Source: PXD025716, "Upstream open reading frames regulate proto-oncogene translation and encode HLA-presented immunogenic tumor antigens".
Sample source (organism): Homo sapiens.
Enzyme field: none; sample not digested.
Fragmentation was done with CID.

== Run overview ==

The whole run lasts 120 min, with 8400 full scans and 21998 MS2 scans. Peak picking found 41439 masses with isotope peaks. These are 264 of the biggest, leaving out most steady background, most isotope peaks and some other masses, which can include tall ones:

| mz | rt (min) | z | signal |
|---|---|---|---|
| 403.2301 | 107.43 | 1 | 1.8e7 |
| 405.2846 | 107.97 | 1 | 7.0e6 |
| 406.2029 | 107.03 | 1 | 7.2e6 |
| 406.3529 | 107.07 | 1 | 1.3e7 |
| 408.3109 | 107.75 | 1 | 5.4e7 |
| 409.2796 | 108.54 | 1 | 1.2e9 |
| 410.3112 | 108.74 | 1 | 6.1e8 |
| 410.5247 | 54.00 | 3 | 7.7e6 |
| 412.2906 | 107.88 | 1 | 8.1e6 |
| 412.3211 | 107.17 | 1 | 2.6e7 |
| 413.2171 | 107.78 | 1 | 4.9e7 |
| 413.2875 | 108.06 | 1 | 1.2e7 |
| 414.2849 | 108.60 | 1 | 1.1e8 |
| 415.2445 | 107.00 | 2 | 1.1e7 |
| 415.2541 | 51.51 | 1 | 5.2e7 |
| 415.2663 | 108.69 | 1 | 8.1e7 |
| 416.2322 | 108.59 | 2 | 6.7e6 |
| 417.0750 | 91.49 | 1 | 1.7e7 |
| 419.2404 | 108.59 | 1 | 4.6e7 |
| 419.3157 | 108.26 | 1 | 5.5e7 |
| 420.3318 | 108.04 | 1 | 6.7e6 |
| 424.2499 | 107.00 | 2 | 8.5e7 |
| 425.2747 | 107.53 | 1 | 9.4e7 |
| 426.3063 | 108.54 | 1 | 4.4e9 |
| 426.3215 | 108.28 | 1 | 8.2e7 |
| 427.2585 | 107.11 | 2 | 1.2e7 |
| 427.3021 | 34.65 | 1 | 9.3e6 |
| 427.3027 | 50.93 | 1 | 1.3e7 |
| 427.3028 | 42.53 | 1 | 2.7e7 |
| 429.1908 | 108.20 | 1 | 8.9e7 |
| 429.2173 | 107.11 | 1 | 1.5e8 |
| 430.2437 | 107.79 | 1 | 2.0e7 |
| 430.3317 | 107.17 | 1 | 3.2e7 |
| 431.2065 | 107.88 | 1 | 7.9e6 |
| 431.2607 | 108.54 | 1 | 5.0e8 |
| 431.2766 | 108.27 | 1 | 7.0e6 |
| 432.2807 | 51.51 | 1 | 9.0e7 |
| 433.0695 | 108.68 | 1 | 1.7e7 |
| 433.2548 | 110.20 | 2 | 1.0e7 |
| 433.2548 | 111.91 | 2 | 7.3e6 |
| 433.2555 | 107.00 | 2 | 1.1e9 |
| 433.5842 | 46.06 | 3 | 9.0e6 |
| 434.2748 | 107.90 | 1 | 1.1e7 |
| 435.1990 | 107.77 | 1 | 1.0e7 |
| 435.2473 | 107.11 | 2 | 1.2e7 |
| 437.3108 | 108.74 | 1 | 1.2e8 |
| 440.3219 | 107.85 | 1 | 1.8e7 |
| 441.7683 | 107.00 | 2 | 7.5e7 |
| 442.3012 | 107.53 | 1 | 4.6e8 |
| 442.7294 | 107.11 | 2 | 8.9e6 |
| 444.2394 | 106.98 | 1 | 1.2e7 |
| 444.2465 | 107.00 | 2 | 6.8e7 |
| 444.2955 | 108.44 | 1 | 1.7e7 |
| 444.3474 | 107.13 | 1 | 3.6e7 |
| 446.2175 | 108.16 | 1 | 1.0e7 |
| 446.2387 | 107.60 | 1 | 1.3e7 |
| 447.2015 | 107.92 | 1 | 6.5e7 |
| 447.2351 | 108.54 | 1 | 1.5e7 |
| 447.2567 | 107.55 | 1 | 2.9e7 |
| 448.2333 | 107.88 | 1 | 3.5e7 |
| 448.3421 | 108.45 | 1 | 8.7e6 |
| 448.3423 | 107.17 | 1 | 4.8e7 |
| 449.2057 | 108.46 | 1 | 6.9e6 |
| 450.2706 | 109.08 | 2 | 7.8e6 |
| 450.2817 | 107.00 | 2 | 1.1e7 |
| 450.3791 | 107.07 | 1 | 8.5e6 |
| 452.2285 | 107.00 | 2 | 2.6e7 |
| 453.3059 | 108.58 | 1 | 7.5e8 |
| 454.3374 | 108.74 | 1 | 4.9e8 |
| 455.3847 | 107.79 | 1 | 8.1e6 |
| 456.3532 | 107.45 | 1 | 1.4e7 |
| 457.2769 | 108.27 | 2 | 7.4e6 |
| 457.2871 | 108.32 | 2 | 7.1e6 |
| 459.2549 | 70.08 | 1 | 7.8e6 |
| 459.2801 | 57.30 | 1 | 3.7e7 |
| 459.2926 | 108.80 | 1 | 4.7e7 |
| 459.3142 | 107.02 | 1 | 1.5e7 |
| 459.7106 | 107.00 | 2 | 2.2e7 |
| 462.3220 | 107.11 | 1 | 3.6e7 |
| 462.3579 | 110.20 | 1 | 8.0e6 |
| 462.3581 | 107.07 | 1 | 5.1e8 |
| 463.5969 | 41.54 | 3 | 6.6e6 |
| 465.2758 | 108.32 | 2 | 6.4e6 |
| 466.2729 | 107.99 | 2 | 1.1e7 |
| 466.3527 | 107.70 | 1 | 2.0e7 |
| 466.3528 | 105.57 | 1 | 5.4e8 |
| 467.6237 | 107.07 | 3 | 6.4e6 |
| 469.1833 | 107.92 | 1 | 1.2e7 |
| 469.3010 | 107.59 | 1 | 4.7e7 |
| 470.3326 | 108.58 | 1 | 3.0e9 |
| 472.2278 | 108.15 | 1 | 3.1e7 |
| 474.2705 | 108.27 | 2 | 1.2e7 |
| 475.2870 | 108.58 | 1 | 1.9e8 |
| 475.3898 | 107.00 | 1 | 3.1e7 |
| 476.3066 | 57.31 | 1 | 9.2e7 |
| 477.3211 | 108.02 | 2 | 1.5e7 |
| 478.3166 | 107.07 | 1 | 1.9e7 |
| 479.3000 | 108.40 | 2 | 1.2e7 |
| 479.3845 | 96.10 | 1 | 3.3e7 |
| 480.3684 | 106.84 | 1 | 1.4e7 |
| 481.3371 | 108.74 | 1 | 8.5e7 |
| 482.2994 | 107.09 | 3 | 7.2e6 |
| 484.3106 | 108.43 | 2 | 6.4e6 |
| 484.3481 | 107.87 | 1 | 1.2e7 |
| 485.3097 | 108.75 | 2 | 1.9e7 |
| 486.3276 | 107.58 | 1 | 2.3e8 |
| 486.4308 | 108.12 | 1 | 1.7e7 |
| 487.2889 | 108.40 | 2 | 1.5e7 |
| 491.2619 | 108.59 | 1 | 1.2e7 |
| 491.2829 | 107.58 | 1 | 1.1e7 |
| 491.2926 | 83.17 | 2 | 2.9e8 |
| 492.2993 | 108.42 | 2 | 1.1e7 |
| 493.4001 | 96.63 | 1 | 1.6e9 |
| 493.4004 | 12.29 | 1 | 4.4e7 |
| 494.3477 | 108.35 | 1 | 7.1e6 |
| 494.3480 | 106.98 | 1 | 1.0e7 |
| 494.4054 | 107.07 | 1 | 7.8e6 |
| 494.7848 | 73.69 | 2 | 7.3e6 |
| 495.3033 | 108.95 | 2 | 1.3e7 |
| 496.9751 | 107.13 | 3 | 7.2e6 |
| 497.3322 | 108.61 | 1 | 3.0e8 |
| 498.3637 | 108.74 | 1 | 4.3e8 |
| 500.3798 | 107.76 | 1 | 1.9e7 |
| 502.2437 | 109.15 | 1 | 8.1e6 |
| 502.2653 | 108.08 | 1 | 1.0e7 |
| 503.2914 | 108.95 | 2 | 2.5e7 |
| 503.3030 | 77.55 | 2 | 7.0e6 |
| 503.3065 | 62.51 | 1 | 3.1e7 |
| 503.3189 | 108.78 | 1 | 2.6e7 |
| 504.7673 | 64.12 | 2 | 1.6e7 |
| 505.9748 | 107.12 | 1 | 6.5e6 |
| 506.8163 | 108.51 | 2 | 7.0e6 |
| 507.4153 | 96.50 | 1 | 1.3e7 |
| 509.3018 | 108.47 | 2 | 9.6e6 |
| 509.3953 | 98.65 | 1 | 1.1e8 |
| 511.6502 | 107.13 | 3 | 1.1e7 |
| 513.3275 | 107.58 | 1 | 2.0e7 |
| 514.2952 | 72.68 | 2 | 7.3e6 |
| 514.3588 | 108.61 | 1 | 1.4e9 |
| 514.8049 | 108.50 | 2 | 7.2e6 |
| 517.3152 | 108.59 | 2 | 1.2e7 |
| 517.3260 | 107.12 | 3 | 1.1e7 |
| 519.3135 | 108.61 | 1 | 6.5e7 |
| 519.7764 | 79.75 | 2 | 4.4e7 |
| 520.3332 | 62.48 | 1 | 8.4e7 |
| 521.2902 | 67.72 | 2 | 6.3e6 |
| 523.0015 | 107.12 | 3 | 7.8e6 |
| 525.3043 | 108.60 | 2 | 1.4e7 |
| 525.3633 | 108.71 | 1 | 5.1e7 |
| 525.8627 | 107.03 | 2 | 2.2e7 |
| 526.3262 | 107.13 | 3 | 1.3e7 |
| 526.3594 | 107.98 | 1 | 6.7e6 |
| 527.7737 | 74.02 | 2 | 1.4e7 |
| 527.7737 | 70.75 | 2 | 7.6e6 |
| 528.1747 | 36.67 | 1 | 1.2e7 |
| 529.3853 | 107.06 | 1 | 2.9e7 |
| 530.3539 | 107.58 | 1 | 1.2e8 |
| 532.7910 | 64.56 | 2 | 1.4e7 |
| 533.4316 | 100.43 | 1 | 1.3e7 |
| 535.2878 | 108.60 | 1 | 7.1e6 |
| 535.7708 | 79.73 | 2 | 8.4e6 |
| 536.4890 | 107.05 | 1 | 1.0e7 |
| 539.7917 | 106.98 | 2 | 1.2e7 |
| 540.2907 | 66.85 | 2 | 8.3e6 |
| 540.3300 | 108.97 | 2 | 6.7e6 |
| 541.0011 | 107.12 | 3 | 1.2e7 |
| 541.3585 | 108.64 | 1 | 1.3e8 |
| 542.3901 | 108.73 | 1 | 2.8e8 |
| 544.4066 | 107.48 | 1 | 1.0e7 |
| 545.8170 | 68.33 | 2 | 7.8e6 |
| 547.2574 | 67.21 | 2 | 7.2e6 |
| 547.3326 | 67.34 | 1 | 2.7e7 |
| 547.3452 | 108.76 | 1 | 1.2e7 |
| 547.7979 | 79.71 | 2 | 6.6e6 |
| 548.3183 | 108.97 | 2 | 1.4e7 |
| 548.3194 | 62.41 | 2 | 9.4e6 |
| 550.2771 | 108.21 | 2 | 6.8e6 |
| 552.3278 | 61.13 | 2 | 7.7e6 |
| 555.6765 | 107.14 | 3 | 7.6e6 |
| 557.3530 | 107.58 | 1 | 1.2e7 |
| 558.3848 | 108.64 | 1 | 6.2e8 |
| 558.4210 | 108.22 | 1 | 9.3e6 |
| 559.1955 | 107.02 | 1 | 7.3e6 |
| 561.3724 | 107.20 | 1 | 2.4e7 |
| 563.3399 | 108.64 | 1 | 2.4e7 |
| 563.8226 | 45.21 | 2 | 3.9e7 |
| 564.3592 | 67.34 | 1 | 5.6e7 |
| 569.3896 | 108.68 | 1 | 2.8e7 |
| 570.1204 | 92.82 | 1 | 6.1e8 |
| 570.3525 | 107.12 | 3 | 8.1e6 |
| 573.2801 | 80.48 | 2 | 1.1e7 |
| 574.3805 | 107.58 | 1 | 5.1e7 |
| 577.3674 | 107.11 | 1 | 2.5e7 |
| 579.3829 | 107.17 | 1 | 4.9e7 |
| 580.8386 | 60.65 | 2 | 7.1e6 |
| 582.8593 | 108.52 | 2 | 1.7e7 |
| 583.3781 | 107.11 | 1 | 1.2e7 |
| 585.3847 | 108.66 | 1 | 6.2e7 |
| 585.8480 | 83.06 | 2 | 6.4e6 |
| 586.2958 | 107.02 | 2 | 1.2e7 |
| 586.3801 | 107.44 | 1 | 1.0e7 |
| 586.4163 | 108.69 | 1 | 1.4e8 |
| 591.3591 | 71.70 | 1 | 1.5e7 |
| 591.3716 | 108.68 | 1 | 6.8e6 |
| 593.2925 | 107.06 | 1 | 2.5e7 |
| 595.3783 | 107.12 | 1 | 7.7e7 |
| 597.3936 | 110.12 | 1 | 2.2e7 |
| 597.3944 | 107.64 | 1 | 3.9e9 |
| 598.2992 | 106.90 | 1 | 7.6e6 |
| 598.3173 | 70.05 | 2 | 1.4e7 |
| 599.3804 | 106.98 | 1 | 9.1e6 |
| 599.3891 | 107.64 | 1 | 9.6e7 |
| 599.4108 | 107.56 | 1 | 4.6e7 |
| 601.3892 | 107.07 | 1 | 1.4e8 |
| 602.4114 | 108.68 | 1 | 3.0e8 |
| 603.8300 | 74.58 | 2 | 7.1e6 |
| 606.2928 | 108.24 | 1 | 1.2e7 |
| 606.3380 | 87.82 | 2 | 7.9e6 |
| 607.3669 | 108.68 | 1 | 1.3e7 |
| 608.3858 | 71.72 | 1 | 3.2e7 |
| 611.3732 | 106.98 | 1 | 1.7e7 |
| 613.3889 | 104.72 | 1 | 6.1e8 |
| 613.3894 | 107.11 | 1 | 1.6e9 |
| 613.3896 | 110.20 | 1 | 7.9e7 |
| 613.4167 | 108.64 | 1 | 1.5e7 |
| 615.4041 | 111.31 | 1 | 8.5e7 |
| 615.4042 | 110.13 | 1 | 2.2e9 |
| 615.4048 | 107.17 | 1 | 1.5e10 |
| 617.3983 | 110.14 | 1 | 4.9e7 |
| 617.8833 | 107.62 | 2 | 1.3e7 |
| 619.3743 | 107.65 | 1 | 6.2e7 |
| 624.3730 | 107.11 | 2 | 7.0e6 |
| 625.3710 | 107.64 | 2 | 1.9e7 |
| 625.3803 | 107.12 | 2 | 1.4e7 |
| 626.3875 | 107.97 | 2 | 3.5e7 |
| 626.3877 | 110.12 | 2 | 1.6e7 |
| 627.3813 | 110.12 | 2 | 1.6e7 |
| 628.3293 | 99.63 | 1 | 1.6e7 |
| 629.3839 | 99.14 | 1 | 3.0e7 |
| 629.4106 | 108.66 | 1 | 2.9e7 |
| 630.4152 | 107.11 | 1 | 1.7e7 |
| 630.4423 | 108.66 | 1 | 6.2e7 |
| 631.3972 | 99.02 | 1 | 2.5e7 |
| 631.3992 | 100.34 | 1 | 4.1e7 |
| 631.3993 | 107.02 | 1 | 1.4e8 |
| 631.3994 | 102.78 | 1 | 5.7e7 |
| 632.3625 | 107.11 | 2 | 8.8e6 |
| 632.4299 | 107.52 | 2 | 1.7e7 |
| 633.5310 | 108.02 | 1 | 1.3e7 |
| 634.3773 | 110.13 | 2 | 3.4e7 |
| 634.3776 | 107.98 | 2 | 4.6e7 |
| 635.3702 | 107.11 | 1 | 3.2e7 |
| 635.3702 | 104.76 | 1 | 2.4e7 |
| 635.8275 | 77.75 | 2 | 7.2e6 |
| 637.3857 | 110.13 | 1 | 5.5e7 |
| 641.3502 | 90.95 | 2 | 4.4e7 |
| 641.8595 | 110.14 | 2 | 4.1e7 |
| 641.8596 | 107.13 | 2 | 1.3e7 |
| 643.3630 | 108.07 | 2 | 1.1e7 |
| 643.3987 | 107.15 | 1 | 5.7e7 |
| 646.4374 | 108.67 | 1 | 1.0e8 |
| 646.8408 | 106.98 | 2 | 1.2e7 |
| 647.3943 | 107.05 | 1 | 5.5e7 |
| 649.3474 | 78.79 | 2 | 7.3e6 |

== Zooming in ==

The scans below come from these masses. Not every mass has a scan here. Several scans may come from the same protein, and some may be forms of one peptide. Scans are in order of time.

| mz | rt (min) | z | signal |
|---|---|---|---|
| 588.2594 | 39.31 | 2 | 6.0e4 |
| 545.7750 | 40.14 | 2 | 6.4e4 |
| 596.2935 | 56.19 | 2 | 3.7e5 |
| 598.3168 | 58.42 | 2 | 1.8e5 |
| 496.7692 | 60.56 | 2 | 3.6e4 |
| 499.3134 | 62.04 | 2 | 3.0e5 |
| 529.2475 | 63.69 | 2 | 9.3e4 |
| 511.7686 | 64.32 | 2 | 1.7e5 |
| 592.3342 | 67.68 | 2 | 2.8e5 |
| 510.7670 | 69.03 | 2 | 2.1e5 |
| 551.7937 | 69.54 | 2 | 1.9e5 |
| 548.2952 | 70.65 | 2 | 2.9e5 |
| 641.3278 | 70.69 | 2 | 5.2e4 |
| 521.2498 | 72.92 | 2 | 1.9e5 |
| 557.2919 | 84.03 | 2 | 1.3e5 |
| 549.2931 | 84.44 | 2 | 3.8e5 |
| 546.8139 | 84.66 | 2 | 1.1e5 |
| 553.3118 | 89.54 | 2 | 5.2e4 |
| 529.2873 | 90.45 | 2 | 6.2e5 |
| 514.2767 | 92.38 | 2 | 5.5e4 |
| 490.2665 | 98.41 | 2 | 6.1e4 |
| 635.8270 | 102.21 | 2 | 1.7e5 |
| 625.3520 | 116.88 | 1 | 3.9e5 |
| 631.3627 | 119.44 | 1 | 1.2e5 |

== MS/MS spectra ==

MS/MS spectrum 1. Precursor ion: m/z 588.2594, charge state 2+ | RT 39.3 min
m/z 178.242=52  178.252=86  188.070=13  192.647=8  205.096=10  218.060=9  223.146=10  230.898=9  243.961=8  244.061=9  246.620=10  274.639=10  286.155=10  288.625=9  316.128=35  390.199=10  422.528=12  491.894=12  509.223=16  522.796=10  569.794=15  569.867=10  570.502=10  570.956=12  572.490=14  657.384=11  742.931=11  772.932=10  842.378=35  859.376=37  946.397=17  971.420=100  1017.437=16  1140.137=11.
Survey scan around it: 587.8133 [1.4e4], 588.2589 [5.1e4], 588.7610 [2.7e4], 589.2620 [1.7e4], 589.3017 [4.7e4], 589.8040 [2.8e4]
Possible identities:
1) SAASPHYQEW	99%
Ion assignments: 205.096 (y1) | 859.376 (y6) | 946.397 (y7) | 1017.437 (y8) | 509.223 (y8^2) | 842.378 (b8) | 971.420 (b9) | 316.128 (y2-H2O)

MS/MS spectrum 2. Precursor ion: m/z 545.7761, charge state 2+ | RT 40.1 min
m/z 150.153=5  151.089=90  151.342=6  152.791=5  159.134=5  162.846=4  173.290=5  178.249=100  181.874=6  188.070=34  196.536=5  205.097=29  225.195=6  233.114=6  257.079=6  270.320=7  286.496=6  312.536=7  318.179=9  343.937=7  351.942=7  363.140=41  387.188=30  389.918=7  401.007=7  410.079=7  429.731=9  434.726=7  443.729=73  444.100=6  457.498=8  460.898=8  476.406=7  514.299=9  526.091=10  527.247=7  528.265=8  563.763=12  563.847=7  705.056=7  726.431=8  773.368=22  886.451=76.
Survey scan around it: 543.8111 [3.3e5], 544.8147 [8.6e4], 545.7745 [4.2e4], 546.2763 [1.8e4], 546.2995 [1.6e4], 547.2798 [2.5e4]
Possible identities: not identified

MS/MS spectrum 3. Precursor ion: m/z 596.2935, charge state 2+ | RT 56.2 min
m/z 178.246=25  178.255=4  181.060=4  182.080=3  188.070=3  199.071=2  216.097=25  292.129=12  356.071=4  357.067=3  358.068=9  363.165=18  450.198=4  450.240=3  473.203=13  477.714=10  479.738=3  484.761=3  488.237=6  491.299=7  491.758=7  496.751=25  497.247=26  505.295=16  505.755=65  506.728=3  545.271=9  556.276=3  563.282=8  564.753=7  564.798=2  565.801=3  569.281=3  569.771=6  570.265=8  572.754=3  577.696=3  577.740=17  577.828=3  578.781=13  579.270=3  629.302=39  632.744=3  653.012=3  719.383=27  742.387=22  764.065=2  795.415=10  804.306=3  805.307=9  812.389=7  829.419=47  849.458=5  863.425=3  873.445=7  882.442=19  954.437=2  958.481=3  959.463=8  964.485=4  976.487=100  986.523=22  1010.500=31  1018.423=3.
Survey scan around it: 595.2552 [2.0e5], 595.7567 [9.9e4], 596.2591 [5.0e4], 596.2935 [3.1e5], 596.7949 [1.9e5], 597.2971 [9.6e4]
Possible identities:
1) SQFSIRYQY	99%
Ion assignments: 182.080 (y1) | 473.203 (y3) | 629.302 (y4) | 742.387 (y5) | 829.419 (y6) | 976.487 (y7) | 216.097 (b2) | 363.165 (b3) | 450.198 (b4) | 563.282 (b5) | 719.383 (b6) | 882.442 (b7) | 1010.500 (b8) | 505.755 (b8^2) | 292.129 (y2-H2O) | 812.389 (y6-NH3) | 958.481 (y7-H2O) | 959.463 (y7-NH3) | 479.738 (y7-H2O^2) | 199.071 (b2-NH3) | 545.271 (b5-H2O) | 496.751 (b8-H2O^2) | 497.247 (b8-NH3^2)

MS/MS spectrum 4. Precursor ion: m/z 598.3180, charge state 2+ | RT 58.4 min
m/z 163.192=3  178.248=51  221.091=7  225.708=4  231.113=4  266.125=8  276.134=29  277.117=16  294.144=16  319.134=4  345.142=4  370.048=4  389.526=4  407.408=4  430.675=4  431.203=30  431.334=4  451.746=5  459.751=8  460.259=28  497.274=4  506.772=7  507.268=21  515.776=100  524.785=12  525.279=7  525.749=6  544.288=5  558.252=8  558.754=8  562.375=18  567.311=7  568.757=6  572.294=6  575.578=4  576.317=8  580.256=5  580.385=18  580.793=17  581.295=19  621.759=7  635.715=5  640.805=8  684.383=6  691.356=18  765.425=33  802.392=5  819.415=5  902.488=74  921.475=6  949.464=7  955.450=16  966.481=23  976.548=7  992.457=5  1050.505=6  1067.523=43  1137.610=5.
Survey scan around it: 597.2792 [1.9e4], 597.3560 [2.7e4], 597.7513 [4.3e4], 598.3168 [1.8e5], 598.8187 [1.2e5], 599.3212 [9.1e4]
Possible identities:
1) KTFQFLHQF	99%
Ion assignments: 294.144 (y2) | 431.203 (y3) | 544.288 (y4) | 691.356 (y5) | 819.415 (y6) | 966.481 (y7) | 1067.523 (y8) | 765.425 (b6) | 902.488 (b7) | 451.746 (b7^2) | 515.776 (b8^2) | 276.134 (y2-H2O) | 277.117 (y2-NH3) | 802.392 (y6-NH3) | 949.464 (y7-NH3) | 1050.505 (y8-NH3) | 506.772 (b8-H2O^2) | 507.268 (b8-NH3^2) | 266.125 (internal-HQ)

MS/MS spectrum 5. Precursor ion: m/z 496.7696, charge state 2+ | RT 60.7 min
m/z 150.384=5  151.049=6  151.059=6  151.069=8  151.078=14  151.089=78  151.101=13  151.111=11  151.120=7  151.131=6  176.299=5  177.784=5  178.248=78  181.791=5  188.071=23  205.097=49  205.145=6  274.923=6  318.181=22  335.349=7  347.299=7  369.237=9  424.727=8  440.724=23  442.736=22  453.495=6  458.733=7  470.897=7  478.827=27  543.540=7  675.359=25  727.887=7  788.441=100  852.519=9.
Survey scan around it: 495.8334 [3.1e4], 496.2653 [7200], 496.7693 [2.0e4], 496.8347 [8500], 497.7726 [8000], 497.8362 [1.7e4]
Possible identities:
1) GFSRQVLW	65%
Ion assignments: 318.181 (y2) | 205.097 (b2) | 675.359 (b6) | 788.441 (b7)

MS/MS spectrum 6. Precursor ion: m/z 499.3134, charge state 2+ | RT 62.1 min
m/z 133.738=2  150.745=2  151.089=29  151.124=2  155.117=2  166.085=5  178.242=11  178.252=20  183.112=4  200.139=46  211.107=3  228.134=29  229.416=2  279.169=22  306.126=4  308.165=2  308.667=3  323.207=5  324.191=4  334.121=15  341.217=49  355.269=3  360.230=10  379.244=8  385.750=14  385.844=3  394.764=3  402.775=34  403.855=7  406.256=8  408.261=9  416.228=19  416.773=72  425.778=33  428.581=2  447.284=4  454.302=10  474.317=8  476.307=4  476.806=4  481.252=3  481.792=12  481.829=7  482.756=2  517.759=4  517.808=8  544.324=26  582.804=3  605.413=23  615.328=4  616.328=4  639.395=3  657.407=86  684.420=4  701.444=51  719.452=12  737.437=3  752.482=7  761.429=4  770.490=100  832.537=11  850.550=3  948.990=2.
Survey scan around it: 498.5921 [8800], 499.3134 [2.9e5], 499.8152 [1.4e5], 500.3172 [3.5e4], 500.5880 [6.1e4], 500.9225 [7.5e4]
Possible identities:
1) NLLLKHLF	99%
Ion assignments: 166.085 (y1) | 279.169 (y2) | 416.228 (y3) | 544.324 (y4) | 657.407 (y5) | 770.490 (y6) | 385.750 (y6^2) | 228.134 (b2) | 341.217 (b3) | 454.302 (b4) | 719.452 (b6) | 360.230 (b6^2) | 832.537 (b7) | 416.773 (b7^2) | 211.107 (b2-NH3) | 323.207 (b3-H2O) | 324.191 (b3-NH3) | 701.444 (b6-H2O) | 408.261 (b7-NH3^2) | 200.139 (a2) | 355.269 (internal-LLK) | 379.244 (internal-LKH)

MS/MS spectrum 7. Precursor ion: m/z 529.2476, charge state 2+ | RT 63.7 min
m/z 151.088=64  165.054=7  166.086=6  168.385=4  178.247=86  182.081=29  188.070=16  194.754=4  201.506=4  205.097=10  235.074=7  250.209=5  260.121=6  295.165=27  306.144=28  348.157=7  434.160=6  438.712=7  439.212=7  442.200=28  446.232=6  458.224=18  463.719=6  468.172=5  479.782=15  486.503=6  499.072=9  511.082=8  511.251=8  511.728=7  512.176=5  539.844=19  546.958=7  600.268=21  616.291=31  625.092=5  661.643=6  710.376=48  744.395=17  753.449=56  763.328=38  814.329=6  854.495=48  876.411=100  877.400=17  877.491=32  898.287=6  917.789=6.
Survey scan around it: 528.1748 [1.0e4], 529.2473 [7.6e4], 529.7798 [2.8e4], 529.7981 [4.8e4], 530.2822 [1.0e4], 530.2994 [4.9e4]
Possible identities:
1) QSEIASM[+15.9949]LY	99%
Ion assignments: 182.081 (y1) | 295.165 (y2) | 442.200 (y3) | 600.268 (y5) | 458.224 (b4) | 616.291 (b6) | 763.328 (b7) | 876.411 (b8) | 511.251 (b5-H2O) | 348.157 (internal-SM[+15.9949]L)

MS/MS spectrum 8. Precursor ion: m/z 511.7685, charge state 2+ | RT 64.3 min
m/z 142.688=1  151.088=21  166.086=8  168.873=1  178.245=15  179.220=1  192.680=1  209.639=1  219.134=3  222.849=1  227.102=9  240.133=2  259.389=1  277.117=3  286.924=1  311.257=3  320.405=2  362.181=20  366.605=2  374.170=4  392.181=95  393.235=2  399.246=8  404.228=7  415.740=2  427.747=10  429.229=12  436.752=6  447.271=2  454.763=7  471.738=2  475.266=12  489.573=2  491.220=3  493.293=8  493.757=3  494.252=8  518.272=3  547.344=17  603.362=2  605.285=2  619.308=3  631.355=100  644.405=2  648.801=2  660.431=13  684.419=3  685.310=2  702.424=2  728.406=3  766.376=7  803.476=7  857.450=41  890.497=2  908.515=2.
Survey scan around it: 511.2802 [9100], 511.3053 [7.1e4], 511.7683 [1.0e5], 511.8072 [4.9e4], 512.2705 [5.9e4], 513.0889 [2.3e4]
Possible identities:
1) KQFGGLPEF	99%
Ion assignments: 166.086 (y1) | 392.181 (y3) | 619.308 (y6) | 766.376 (y7) | 404.228 (b3) | 518.272 (b5) | 631.355 (b6) | 728.406 (b7) | 857.450 (b8) | 429.229 (b8^2) | 277.117 (y2-H2O) | 374.170 (y3-H2O) | 240.133 (b2-NH3) | 603.362 (a6) | 227.102 (internal-PE)

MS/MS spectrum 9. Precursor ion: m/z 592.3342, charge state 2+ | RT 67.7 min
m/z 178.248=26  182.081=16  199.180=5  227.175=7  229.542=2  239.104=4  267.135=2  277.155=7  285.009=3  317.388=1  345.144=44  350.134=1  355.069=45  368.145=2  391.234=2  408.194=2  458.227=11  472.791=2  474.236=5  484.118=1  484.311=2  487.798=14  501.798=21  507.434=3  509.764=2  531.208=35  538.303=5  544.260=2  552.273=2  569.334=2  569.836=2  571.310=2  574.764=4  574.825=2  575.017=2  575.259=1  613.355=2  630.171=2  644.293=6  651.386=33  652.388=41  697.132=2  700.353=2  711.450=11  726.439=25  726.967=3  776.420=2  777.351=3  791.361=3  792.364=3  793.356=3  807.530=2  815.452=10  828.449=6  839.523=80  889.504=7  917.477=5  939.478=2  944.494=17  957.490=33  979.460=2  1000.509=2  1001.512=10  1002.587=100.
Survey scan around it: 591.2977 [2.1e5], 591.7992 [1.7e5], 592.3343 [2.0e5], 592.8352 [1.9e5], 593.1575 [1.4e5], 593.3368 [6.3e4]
Possible identities:
1) LLEKEILYY	99%
Ion assignments: 182.081 (y1) | 345.144 (y2) | 458.227 (y3) | 571.310 (y4) | 700.353 (y5) | 828.449 (y6) | 957.490 (y7) | 227.175 (b2) | 484.311 (b4) | 613.355 (b5) | 726.439 (b6) | 839.523 (b7) | 1002.587 (b8) | 501.798 (b8^2) | 939.478 (y7-H2O) | 199.180 (a2) | 277.155 (internal-LY)
Likely also present: KVYFIYEGY, 2+, precursor 591.30. Ions: 239.104 (y2) | 368.145 (y3) | 391.234 (b3) | 531.208 (y4) | 538.303 (b4) | 644.293 (y5) | 651.386 (b5) | 791.361 (y6) | 1000.509 (b8)

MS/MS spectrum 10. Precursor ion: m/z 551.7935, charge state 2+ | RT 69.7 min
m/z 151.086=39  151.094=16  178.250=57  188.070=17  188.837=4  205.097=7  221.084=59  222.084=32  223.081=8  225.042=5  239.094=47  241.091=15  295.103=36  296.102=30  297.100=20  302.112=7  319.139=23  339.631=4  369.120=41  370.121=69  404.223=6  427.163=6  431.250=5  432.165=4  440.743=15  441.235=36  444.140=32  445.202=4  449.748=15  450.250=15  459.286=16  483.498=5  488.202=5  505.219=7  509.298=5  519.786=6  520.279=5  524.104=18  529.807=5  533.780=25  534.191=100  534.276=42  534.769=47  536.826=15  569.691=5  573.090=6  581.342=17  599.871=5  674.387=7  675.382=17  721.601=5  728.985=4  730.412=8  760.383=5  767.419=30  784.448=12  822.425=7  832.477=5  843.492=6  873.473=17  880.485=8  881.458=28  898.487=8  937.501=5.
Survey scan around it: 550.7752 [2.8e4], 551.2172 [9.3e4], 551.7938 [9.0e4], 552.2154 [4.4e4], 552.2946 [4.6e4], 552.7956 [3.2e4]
Possible identities:
1) QTIRVWNW	99%
Ion assignments: 205.097 (y1) | 319.139 (y2) | 505.219 (y3) | 760.383 (y5) | 873.473 (y6) | 784.448 (b6) | 898.487 (b7) | 449.748 (b7^2) | 302.112 (y2-NH3) | 581.342 (b5-NH3) | 767.419 (b6-NH3) | 880.485 (b7-H2O) | 881.458 (b7-NH3) | 440.743 (b7-H2O^2) | 441.235 (b7-NH3^2) | 450.250 (b7^2 13C)

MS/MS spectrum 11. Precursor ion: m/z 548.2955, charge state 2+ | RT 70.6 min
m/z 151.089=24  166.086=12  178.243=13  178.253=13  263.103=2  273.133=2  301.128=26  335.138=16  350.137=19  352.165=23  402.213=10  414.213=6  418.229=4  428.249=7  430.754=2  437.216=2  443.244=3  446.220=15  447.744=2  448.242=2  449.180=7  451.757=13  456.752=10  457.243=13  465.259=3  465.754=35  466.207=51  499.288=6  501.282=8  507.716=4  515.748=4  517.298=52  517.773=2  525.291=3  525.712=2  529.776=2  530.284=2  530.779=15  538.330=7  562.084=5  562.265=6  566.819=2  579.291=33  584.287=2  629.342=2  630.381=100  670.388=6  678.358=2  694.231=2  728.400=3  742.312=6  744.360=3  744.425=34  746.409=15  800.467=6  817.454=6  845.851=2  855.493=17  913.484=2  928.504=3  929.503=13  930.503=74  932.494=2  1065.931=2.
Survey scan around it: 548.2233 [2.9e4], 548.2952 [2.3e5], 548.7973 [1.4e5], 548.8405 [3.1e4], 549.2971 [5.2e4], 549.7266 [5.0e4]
Possible identities:
1) KTSTVINWF	99%
Ion assignments: 166.086 (y1) | 352.165 (y2) | 466.207 (y3) | 579.291 (y4) | 678.358 (y5) | 418.229 (b4) | 517.298 (b5) | 630.381 (b6) | 744.425 (b7) | 930.503 (b8) | 465.754 (b8^2) | 449.180 (y3-NH3) | 562.265 (y4-NH3) | 499.288 (b5-H2O) | 913.484 (b8-NH3) | 456.752 (b8-H2O^2) | 457.243 (b8-NH3^2) | 273.133 (internal-NW-CO) | 301.128 (internal-NW) | 414.213 (internal-INW) | 428.249 (internal-TVIN)

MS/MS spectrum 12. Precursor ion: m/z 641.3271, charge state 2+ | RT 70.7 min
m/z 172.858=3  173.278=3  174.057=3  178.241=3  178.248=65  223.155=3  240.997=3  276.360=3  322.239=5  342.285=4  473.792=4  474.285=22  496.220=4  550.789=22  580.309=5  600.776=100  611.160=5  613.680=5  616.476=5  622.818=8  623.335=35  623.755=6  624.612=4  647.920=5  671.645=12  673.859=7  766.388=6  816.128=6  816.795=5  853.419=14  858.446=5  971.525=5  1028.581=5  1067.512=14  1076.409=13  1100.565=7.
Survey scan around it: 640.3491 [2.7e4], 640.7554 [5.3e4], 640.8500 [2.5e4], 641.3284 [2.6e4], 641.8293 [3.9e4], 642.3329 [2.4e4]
Possible identities:
1) ITDVSWRLEY	99%
Ion assignments: 580.309 (y4) | 766.388 (y5) | 853.419 (y6) | 1067.512 (y8) | 858.446 (b7) | 971.525 (b8) | 1100.565 (b9) | 550.789 (b9^2)

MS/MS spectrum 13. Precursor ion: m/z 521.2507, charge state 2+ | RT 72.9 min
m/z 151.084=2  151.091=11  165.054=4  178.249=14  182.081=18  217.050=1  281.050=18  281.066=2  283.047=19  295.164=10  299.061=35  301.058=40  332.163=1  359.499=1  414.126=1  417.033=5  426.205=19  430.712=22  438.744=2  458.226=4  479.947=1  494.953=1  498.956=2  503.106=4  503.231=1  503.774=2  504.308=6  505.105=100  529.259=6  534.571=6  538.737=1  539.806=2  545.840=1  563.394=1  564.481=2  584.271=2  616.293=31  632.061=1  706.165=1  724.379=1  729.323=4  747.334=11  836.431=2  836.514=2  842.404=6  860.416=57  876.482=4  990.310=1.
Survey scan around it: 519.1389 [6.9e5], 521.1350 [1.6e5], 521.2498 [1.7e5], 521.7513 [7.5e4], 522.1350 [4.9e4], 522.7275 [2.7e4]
Against scan 7, this peptide measures about 15.99 Da lighter. Recurring here: scan 7's b4, b6, y1 and y2. Shifted by that mass: scan 7's b7 to 747.334, b8 to 860.416, y3 to 426.205, y5 to 584.271.
Possible identities:
1) QSEIASMLY	99%
Ion assignments: 182.081 (y1) | 295.164 (y2) | 426.205 (y3) | 584.271 (y5) | 458.226 (b4) | 529.259 (b5) | 616.293 (b6) | 747.334 (b7) | 860.416 (b8) | 729.323 (b7-H2O) | 842.404 (b8-H2O) | 332.163 (internal-SML)

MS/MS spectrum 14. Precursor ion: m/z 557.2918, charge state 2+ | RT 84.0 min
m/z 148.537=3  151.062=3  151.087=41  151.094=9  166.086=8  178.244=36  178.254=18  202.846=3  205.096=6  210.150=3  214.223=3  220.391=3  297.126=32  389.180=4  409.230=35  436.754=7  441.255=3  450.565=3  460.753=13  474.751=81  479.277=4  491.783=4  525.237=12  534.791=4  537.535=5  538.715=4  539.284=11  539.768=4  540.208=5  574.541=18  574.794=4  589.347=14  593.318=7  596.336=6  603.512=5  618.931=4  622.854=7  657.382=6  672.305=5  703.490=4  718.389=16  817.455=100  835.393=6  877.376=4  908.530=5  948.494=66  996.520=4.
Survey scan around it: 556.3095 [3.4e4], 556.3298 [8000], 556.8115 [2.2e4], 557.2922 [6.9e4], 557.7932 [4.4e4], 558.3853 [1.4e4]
Possible identities:
1) RTALFEVMF	99%
Ion assignments: 166.086 (y1) | 297.126 (y2) | 525.237 (y4) | 672.305 (y5) | 589.347 (b5) | 718.389 (b6) | 817.455 (b7) | 409.230 (b7^2) | 948.494 (b8) | 474.751 (b8^2)

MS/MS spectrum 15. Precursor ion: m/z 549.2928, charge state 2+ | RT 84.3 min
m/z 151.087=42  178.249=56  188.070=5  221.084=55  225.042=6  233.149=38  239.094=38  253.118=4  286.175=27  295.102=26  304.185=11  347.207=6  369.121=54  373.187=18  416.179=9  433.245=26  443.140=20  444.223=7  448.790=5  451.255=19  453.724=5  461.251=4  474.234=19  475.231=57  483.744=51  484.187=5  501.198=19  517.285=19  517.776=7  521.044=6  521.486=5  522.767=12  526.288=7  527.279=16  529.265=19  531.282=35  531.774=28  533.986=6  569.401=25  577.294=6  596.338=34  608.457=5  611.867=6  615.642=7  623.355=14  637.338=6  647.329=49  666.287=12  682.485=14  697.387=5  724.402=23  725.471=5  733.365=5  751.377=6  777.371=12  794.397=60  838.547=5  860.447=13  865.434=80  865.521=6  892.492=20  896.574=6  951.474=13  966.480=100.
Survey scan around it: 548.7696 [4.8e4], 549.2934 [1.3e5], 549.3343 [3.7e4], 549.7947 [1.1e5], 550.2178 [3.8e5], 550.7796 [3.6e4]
Possible identities:
1) KAFNWFATL	99%
Ion assignments: 233.149 (y2) | 304.185 (y3) | 451.255 (y4) | 637.338 (y5) | 751.377 (y6) | 347.207 (b3) | 461.251 (b4) | 647.329 (b5) | 794.397 (b6) | 865.434 (b7) | 966.480 (b8) | 483.744 (b8^2) | 286.175 (y3-H2O) | 433.245 (y4-H2O) | 733.365 (y6-H2O) | 951.474 (y8-H2O) | 444.223 (b4-NH3) | 777.371 (b6-NH3) | 475.231 (b8-NH3^2)
Likely also present: KLFSFTPAW, 2+, precursor 548.80. Ions: 373.187 (y3) | 474.234 (y4) | 623.355 (b5) | 724.402 (b6) | 892.492 (b8)

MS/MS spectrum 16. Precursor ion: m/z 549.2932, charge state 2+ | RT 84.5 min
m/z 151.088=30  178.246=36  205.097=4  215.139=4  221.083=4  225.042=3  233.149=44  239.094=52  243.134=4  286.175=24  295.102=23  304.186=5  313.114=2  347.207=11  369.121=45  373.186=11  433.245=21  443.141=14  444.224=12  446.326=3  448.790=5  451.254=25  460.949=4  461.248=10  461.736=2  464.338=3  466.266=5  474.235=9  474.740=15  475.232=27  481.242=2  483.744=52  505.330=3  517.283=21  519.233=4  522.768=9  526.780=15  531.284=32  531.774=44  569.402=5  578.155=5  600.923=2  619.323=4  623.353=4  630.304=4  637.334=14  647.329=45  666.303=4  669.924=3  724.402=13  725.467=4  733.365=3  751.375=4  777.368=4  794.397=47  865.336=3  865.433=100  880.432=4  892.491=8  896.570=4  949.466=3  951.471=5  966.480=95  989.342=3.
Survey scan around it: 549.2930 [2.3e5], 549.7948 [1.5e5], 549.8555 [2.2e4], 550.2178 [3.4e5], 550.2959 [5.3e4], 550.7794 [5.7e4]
The same precursor as scan 15 and at about the same time. Shared peaks include that scan's b7, b8, b8^2, y2, y3, y4, y5 and y6.
Possible identities:
1) KAFNWFATL	99%
Ion assignments: 233.149 (y2) | 304.186 (y3) | 451.254 (y4) | 637.334 (y5) | 751.375 (y6) | 347.207 (b3) | 461.248 (b4) | 647.329 (b5) | 794.397 (b6) | 865.433 (b7) | 966.480 (b8) | 483.744 (b8^2) | 215.139 (y2-H2O) | 286.175 (y3-H2O) | 433.245 (y4-H2O) | 619.323 (y5-H2O) | 733.365 (y6-H2O) | 880.432 (y7-H2O) | 951.471 (y8-H2O) | 444.224 (b4-NH3) | 630.304 (b5-NH3) | 777.368 (b6-NH3) | 474.740 (b8-H2O^2) | 475.232 (b8-NH3^2) | 519.233 (internal-AFNW)

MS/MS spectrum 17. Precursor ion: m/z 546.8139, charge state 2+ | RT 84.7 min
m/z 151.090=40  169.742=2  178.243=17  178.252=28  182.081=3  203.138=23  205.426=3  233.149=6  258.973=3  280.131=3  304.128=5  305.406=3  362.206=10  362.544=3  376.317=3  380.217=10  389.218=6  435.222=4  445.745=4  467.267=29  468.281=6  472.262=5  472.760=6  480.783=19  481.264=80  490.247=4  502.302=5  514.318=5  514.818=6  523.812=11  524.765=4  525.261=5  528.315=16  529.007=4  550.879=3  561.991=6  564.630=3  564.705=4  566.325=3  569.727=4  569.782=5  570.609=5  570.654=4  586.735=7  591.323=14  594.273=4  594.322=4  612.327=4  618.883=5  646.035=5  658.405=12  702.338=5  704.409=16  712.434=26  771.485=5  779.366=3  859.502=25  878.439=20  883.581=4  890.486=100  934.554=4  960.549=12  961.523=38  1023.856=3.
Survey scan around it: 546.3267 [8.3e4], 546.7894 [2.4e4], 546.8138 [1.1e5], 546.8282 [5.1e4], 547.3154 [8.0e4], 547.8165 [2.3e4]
Possible identities:
1) ASYLRLWAL	99%
Ion assignments: 203.138 (y2) | 389.218 (y3) | 502.302 (y4) | 658.405 (y5) | 771.485 (y6) | 934.554 (y7) | 435.222 (b4) | 591.323 (b5) | 704.409 (b6) | 890.486 (b7) | 445.745 (b7^2) | 961.523 (b8) | 481.264 (b8^2) | 304.128 (b3-H2O) | 472.262 (b8-H2O^2) | 472.760 (b8-H2O^2 13C)
Likely also present: RLIESLFTI, 2+, precursor 546.33. Ions: 233.149 (y2) | 380.217 (y3) | 712.434 (b6) | 859.502 (b7) | 960.549 (b8)

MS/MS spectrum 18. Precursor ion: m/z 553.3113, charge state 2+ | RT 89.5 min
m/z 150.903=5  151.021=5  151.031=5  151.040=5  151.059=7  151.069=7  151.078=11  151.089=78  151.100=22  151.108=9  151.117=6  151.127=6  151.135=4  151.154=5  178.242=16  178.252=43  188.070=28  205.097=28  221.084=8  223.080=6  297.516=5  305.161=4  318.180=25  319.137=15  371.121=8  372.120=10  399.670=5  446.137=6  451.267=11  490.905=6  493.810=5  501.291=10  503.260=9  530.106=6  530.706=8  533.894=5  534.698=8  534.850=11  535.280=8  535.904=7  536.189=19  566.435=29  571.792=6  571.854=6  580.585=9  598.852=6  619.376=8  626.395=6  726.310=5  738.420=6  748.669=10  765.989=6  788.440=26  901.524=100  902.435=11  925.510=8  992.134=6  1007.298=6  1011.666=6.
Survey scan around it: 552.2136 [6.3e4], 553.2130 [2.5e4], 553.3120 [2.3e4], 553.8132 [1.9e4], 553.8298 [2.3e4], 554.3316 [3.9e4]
Possible identities:
1) LGFSRQVLW	90%
Ion assignments: 205.097 (y1) | 318.180 (b3) | 788.440 (b7) | 901.524 (b8) | 451.267 (b8^2)

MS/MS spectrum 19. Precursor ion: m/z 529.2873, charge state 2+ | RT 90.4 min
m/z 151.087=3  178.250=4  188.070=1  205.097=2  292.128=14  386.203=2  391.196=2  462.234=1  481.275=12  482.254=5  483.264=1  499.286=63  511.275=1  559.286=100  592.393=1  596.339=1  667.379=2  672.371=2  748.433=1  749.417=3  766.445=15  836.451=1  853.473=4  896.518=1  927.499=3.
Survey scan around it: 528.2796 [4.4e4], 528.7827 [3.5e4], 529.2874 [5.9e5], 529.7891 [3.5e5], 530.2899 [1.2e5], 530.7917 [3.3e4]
Possible identities:
1) ASLNLPAVSW	99%
Ion assignments: 205.097 (y1) | 292.128 (y2) | 391.196 (y3) | 462.234 (y4) | 559.286 (y5) | 672.371 (y6) | 386.203 (b4) | 499.286 (b5) | 596.339 (b6) | 667.379 (b7) | 766.445 (b8) | 853.473 (b9) | 481.275 (b5-H2O) | 748.433 (b8-H2O) | 749.417 (b8-NH3) | 836.451 (b9-NH3)

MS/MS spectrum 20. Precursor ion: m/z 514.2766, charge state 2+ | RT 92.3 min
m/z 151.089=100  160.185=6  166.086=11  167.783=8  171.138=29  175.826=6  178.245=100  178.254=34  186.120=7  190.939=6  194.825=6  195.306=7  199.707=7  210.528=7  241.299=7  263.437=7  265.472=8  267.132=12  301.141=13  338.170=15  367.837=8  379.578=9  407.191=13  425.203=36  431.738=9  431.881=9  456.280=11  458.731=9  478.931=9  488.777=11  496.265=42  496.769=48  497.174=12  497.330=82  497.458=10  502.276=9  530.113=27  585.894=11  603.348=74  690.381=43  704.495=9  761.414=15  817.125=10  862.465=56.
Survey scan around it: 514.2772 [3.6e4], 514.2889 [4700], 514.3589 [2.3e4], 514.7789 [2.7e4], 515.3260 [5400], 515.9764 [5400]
Possible identities:
1) QTLLFSATF	98%
Ion assignments: 166.086 (y1) | 267.132 (y2) | 338.170 (y3) | 425.203 (y4) | 456.280 (b4) | 603.348 (b5) | 690.381 (b6) | 761.414 (b7) | 862.465 (b8) | 407.191 (y4-H2O)

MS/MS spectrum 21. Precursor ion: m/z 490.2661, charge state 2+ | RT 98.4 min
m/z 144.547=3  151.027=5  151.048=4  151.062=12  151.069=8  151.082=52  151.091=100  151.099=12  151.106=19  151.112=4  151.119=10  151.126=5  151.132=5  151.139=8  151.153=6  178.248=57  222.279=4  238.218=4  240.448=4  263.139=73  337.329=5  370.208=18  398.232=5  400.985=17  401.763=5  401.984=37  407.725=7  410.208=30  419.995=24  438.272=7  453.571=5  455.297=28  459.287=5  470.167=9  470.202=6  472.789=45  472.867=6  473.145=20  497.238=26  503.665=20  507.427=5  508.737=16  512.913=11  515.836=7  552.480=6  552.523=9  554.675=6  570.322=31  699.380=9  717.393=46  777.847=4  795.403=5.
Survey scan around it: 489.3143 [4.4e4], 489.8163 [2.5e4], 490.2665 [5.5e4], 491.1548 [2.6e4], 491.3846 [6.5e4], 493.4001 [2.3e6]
Possible identities:
1) ALAGGISFPF	99%
Ion assignments: 263.139 (y2) | 410.208 (y3) | 497.238 (y4) | 795.403 (y8) | 370.208 (b5) | 570.322 (b7) | 717.393 (b8) | 699.380 (b8-H2O)

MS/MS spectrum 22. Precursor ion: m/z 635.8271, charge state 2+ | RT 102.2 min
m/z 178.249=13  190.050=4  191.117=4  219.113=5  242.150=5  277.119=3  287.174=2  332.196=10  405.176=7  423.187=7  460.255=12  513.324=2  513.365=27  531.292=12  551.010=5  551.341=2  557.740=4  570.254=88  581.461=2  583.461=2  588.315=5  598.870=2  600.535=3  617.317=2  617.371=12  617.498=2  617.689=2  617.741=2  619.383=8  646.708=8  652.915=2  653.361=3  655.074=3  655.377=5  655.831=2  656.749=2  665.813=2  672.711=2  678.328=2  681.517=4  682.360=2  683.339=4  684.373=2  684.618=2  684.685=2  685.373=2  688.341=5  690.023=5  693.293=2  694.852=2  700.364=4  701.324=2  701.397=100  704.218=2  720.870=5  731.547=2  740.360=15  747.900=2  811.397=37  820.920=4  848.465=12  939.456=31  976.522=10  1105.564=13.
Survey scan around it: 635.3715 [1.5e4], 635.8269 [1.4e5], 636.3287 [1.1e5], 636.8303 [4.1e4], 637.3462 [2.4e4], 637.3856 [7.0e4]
Possible identities:
1) AFIQAGIFQEF	99%
Ion assignments: 423.187 (y3) | 570.254 (y4) | 683.339 (y5) | 740.360 (y6) | 811.397 (y7) | 939.456 (y8) | 219.113 (b2) | 332.196 (b3) | 460.255 (b4) | 531.292 (b5) | 588.315 (b6) | 701.397 (b7) | 848.465 (b8) | 976.522 (b9) | 1105.564 (b10) | 277.119 (y2-H2O) | 405.176 (y3-H2O) | 684.373 (b7-NH3) | 191.117 (a2) | 242.150 (internal-IQ)

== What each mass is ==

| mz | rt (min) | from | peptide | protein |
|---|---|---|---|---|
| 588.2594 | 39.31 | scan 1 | SAASPHYQEW | SAMD1 |
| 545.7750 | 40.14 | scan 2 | unassigned | - |
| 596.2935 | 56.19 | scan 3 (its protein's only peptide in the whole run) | SQFSIRYQY | PIK3C2B (rests on one peptide) |
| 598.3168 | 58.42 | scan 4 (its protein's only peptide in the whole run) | KTFQFLHQF | TBC1D32 (rests on one peptide) |
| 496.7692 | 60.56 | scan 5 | GFSRQVLW (uncertain) | CCN4, if the peptide is right |
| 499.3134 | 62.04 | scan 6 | NLLLKHLF | PPP6R3 |
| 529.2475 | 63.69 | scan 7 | QSEIASM[+15.9949]LY | KANK2 |
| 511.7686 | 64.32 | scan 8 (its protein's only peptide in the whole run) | KQFGGLPEF | EDEM2 (rests on one peptide) |
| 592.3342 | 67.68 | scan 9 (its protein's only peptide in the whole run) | LLEKEILYY | SMARCA1 (rests on one peptide) |
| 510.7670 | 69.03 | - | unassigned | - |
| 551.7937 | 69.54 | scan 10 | QTIRVWNW | COPA |
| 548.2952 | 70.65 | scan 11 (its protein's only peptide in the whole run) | KTSTVINWF | CUX1 (rests on one peptide) |
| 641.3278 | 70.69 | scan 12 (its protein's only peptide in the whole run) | ITDVSWRLEY | COMMD3 (rests on one peptide) |
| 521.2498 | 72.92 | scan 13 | QSEIASMLY | KANK2 |
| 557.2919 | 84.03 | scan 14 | RTALFEVMF | PPP4R3A |
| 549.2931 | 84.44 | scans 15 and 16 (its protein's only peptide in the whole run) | KAFNWFATL | ZNF680 (rests on one peptide) |
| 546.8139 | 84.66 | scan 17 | ASYLRLWAL | ATP6V0A1 (or a close relative) |
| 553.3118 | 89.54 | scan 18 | LGFSRQVLW | CCN4 |
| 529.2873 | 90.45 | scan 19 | ASLNLPAVSW | CTNNA1 |
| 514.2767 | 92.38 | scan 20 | QTLLFSATF | DDX42 |
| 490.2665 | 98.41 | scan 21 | ALAGGISFPF | RABAC1 |
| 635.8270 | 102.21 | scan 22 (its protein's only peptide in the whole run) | AFIQAGIFQEF | RAD1 (rests on one peptide) |
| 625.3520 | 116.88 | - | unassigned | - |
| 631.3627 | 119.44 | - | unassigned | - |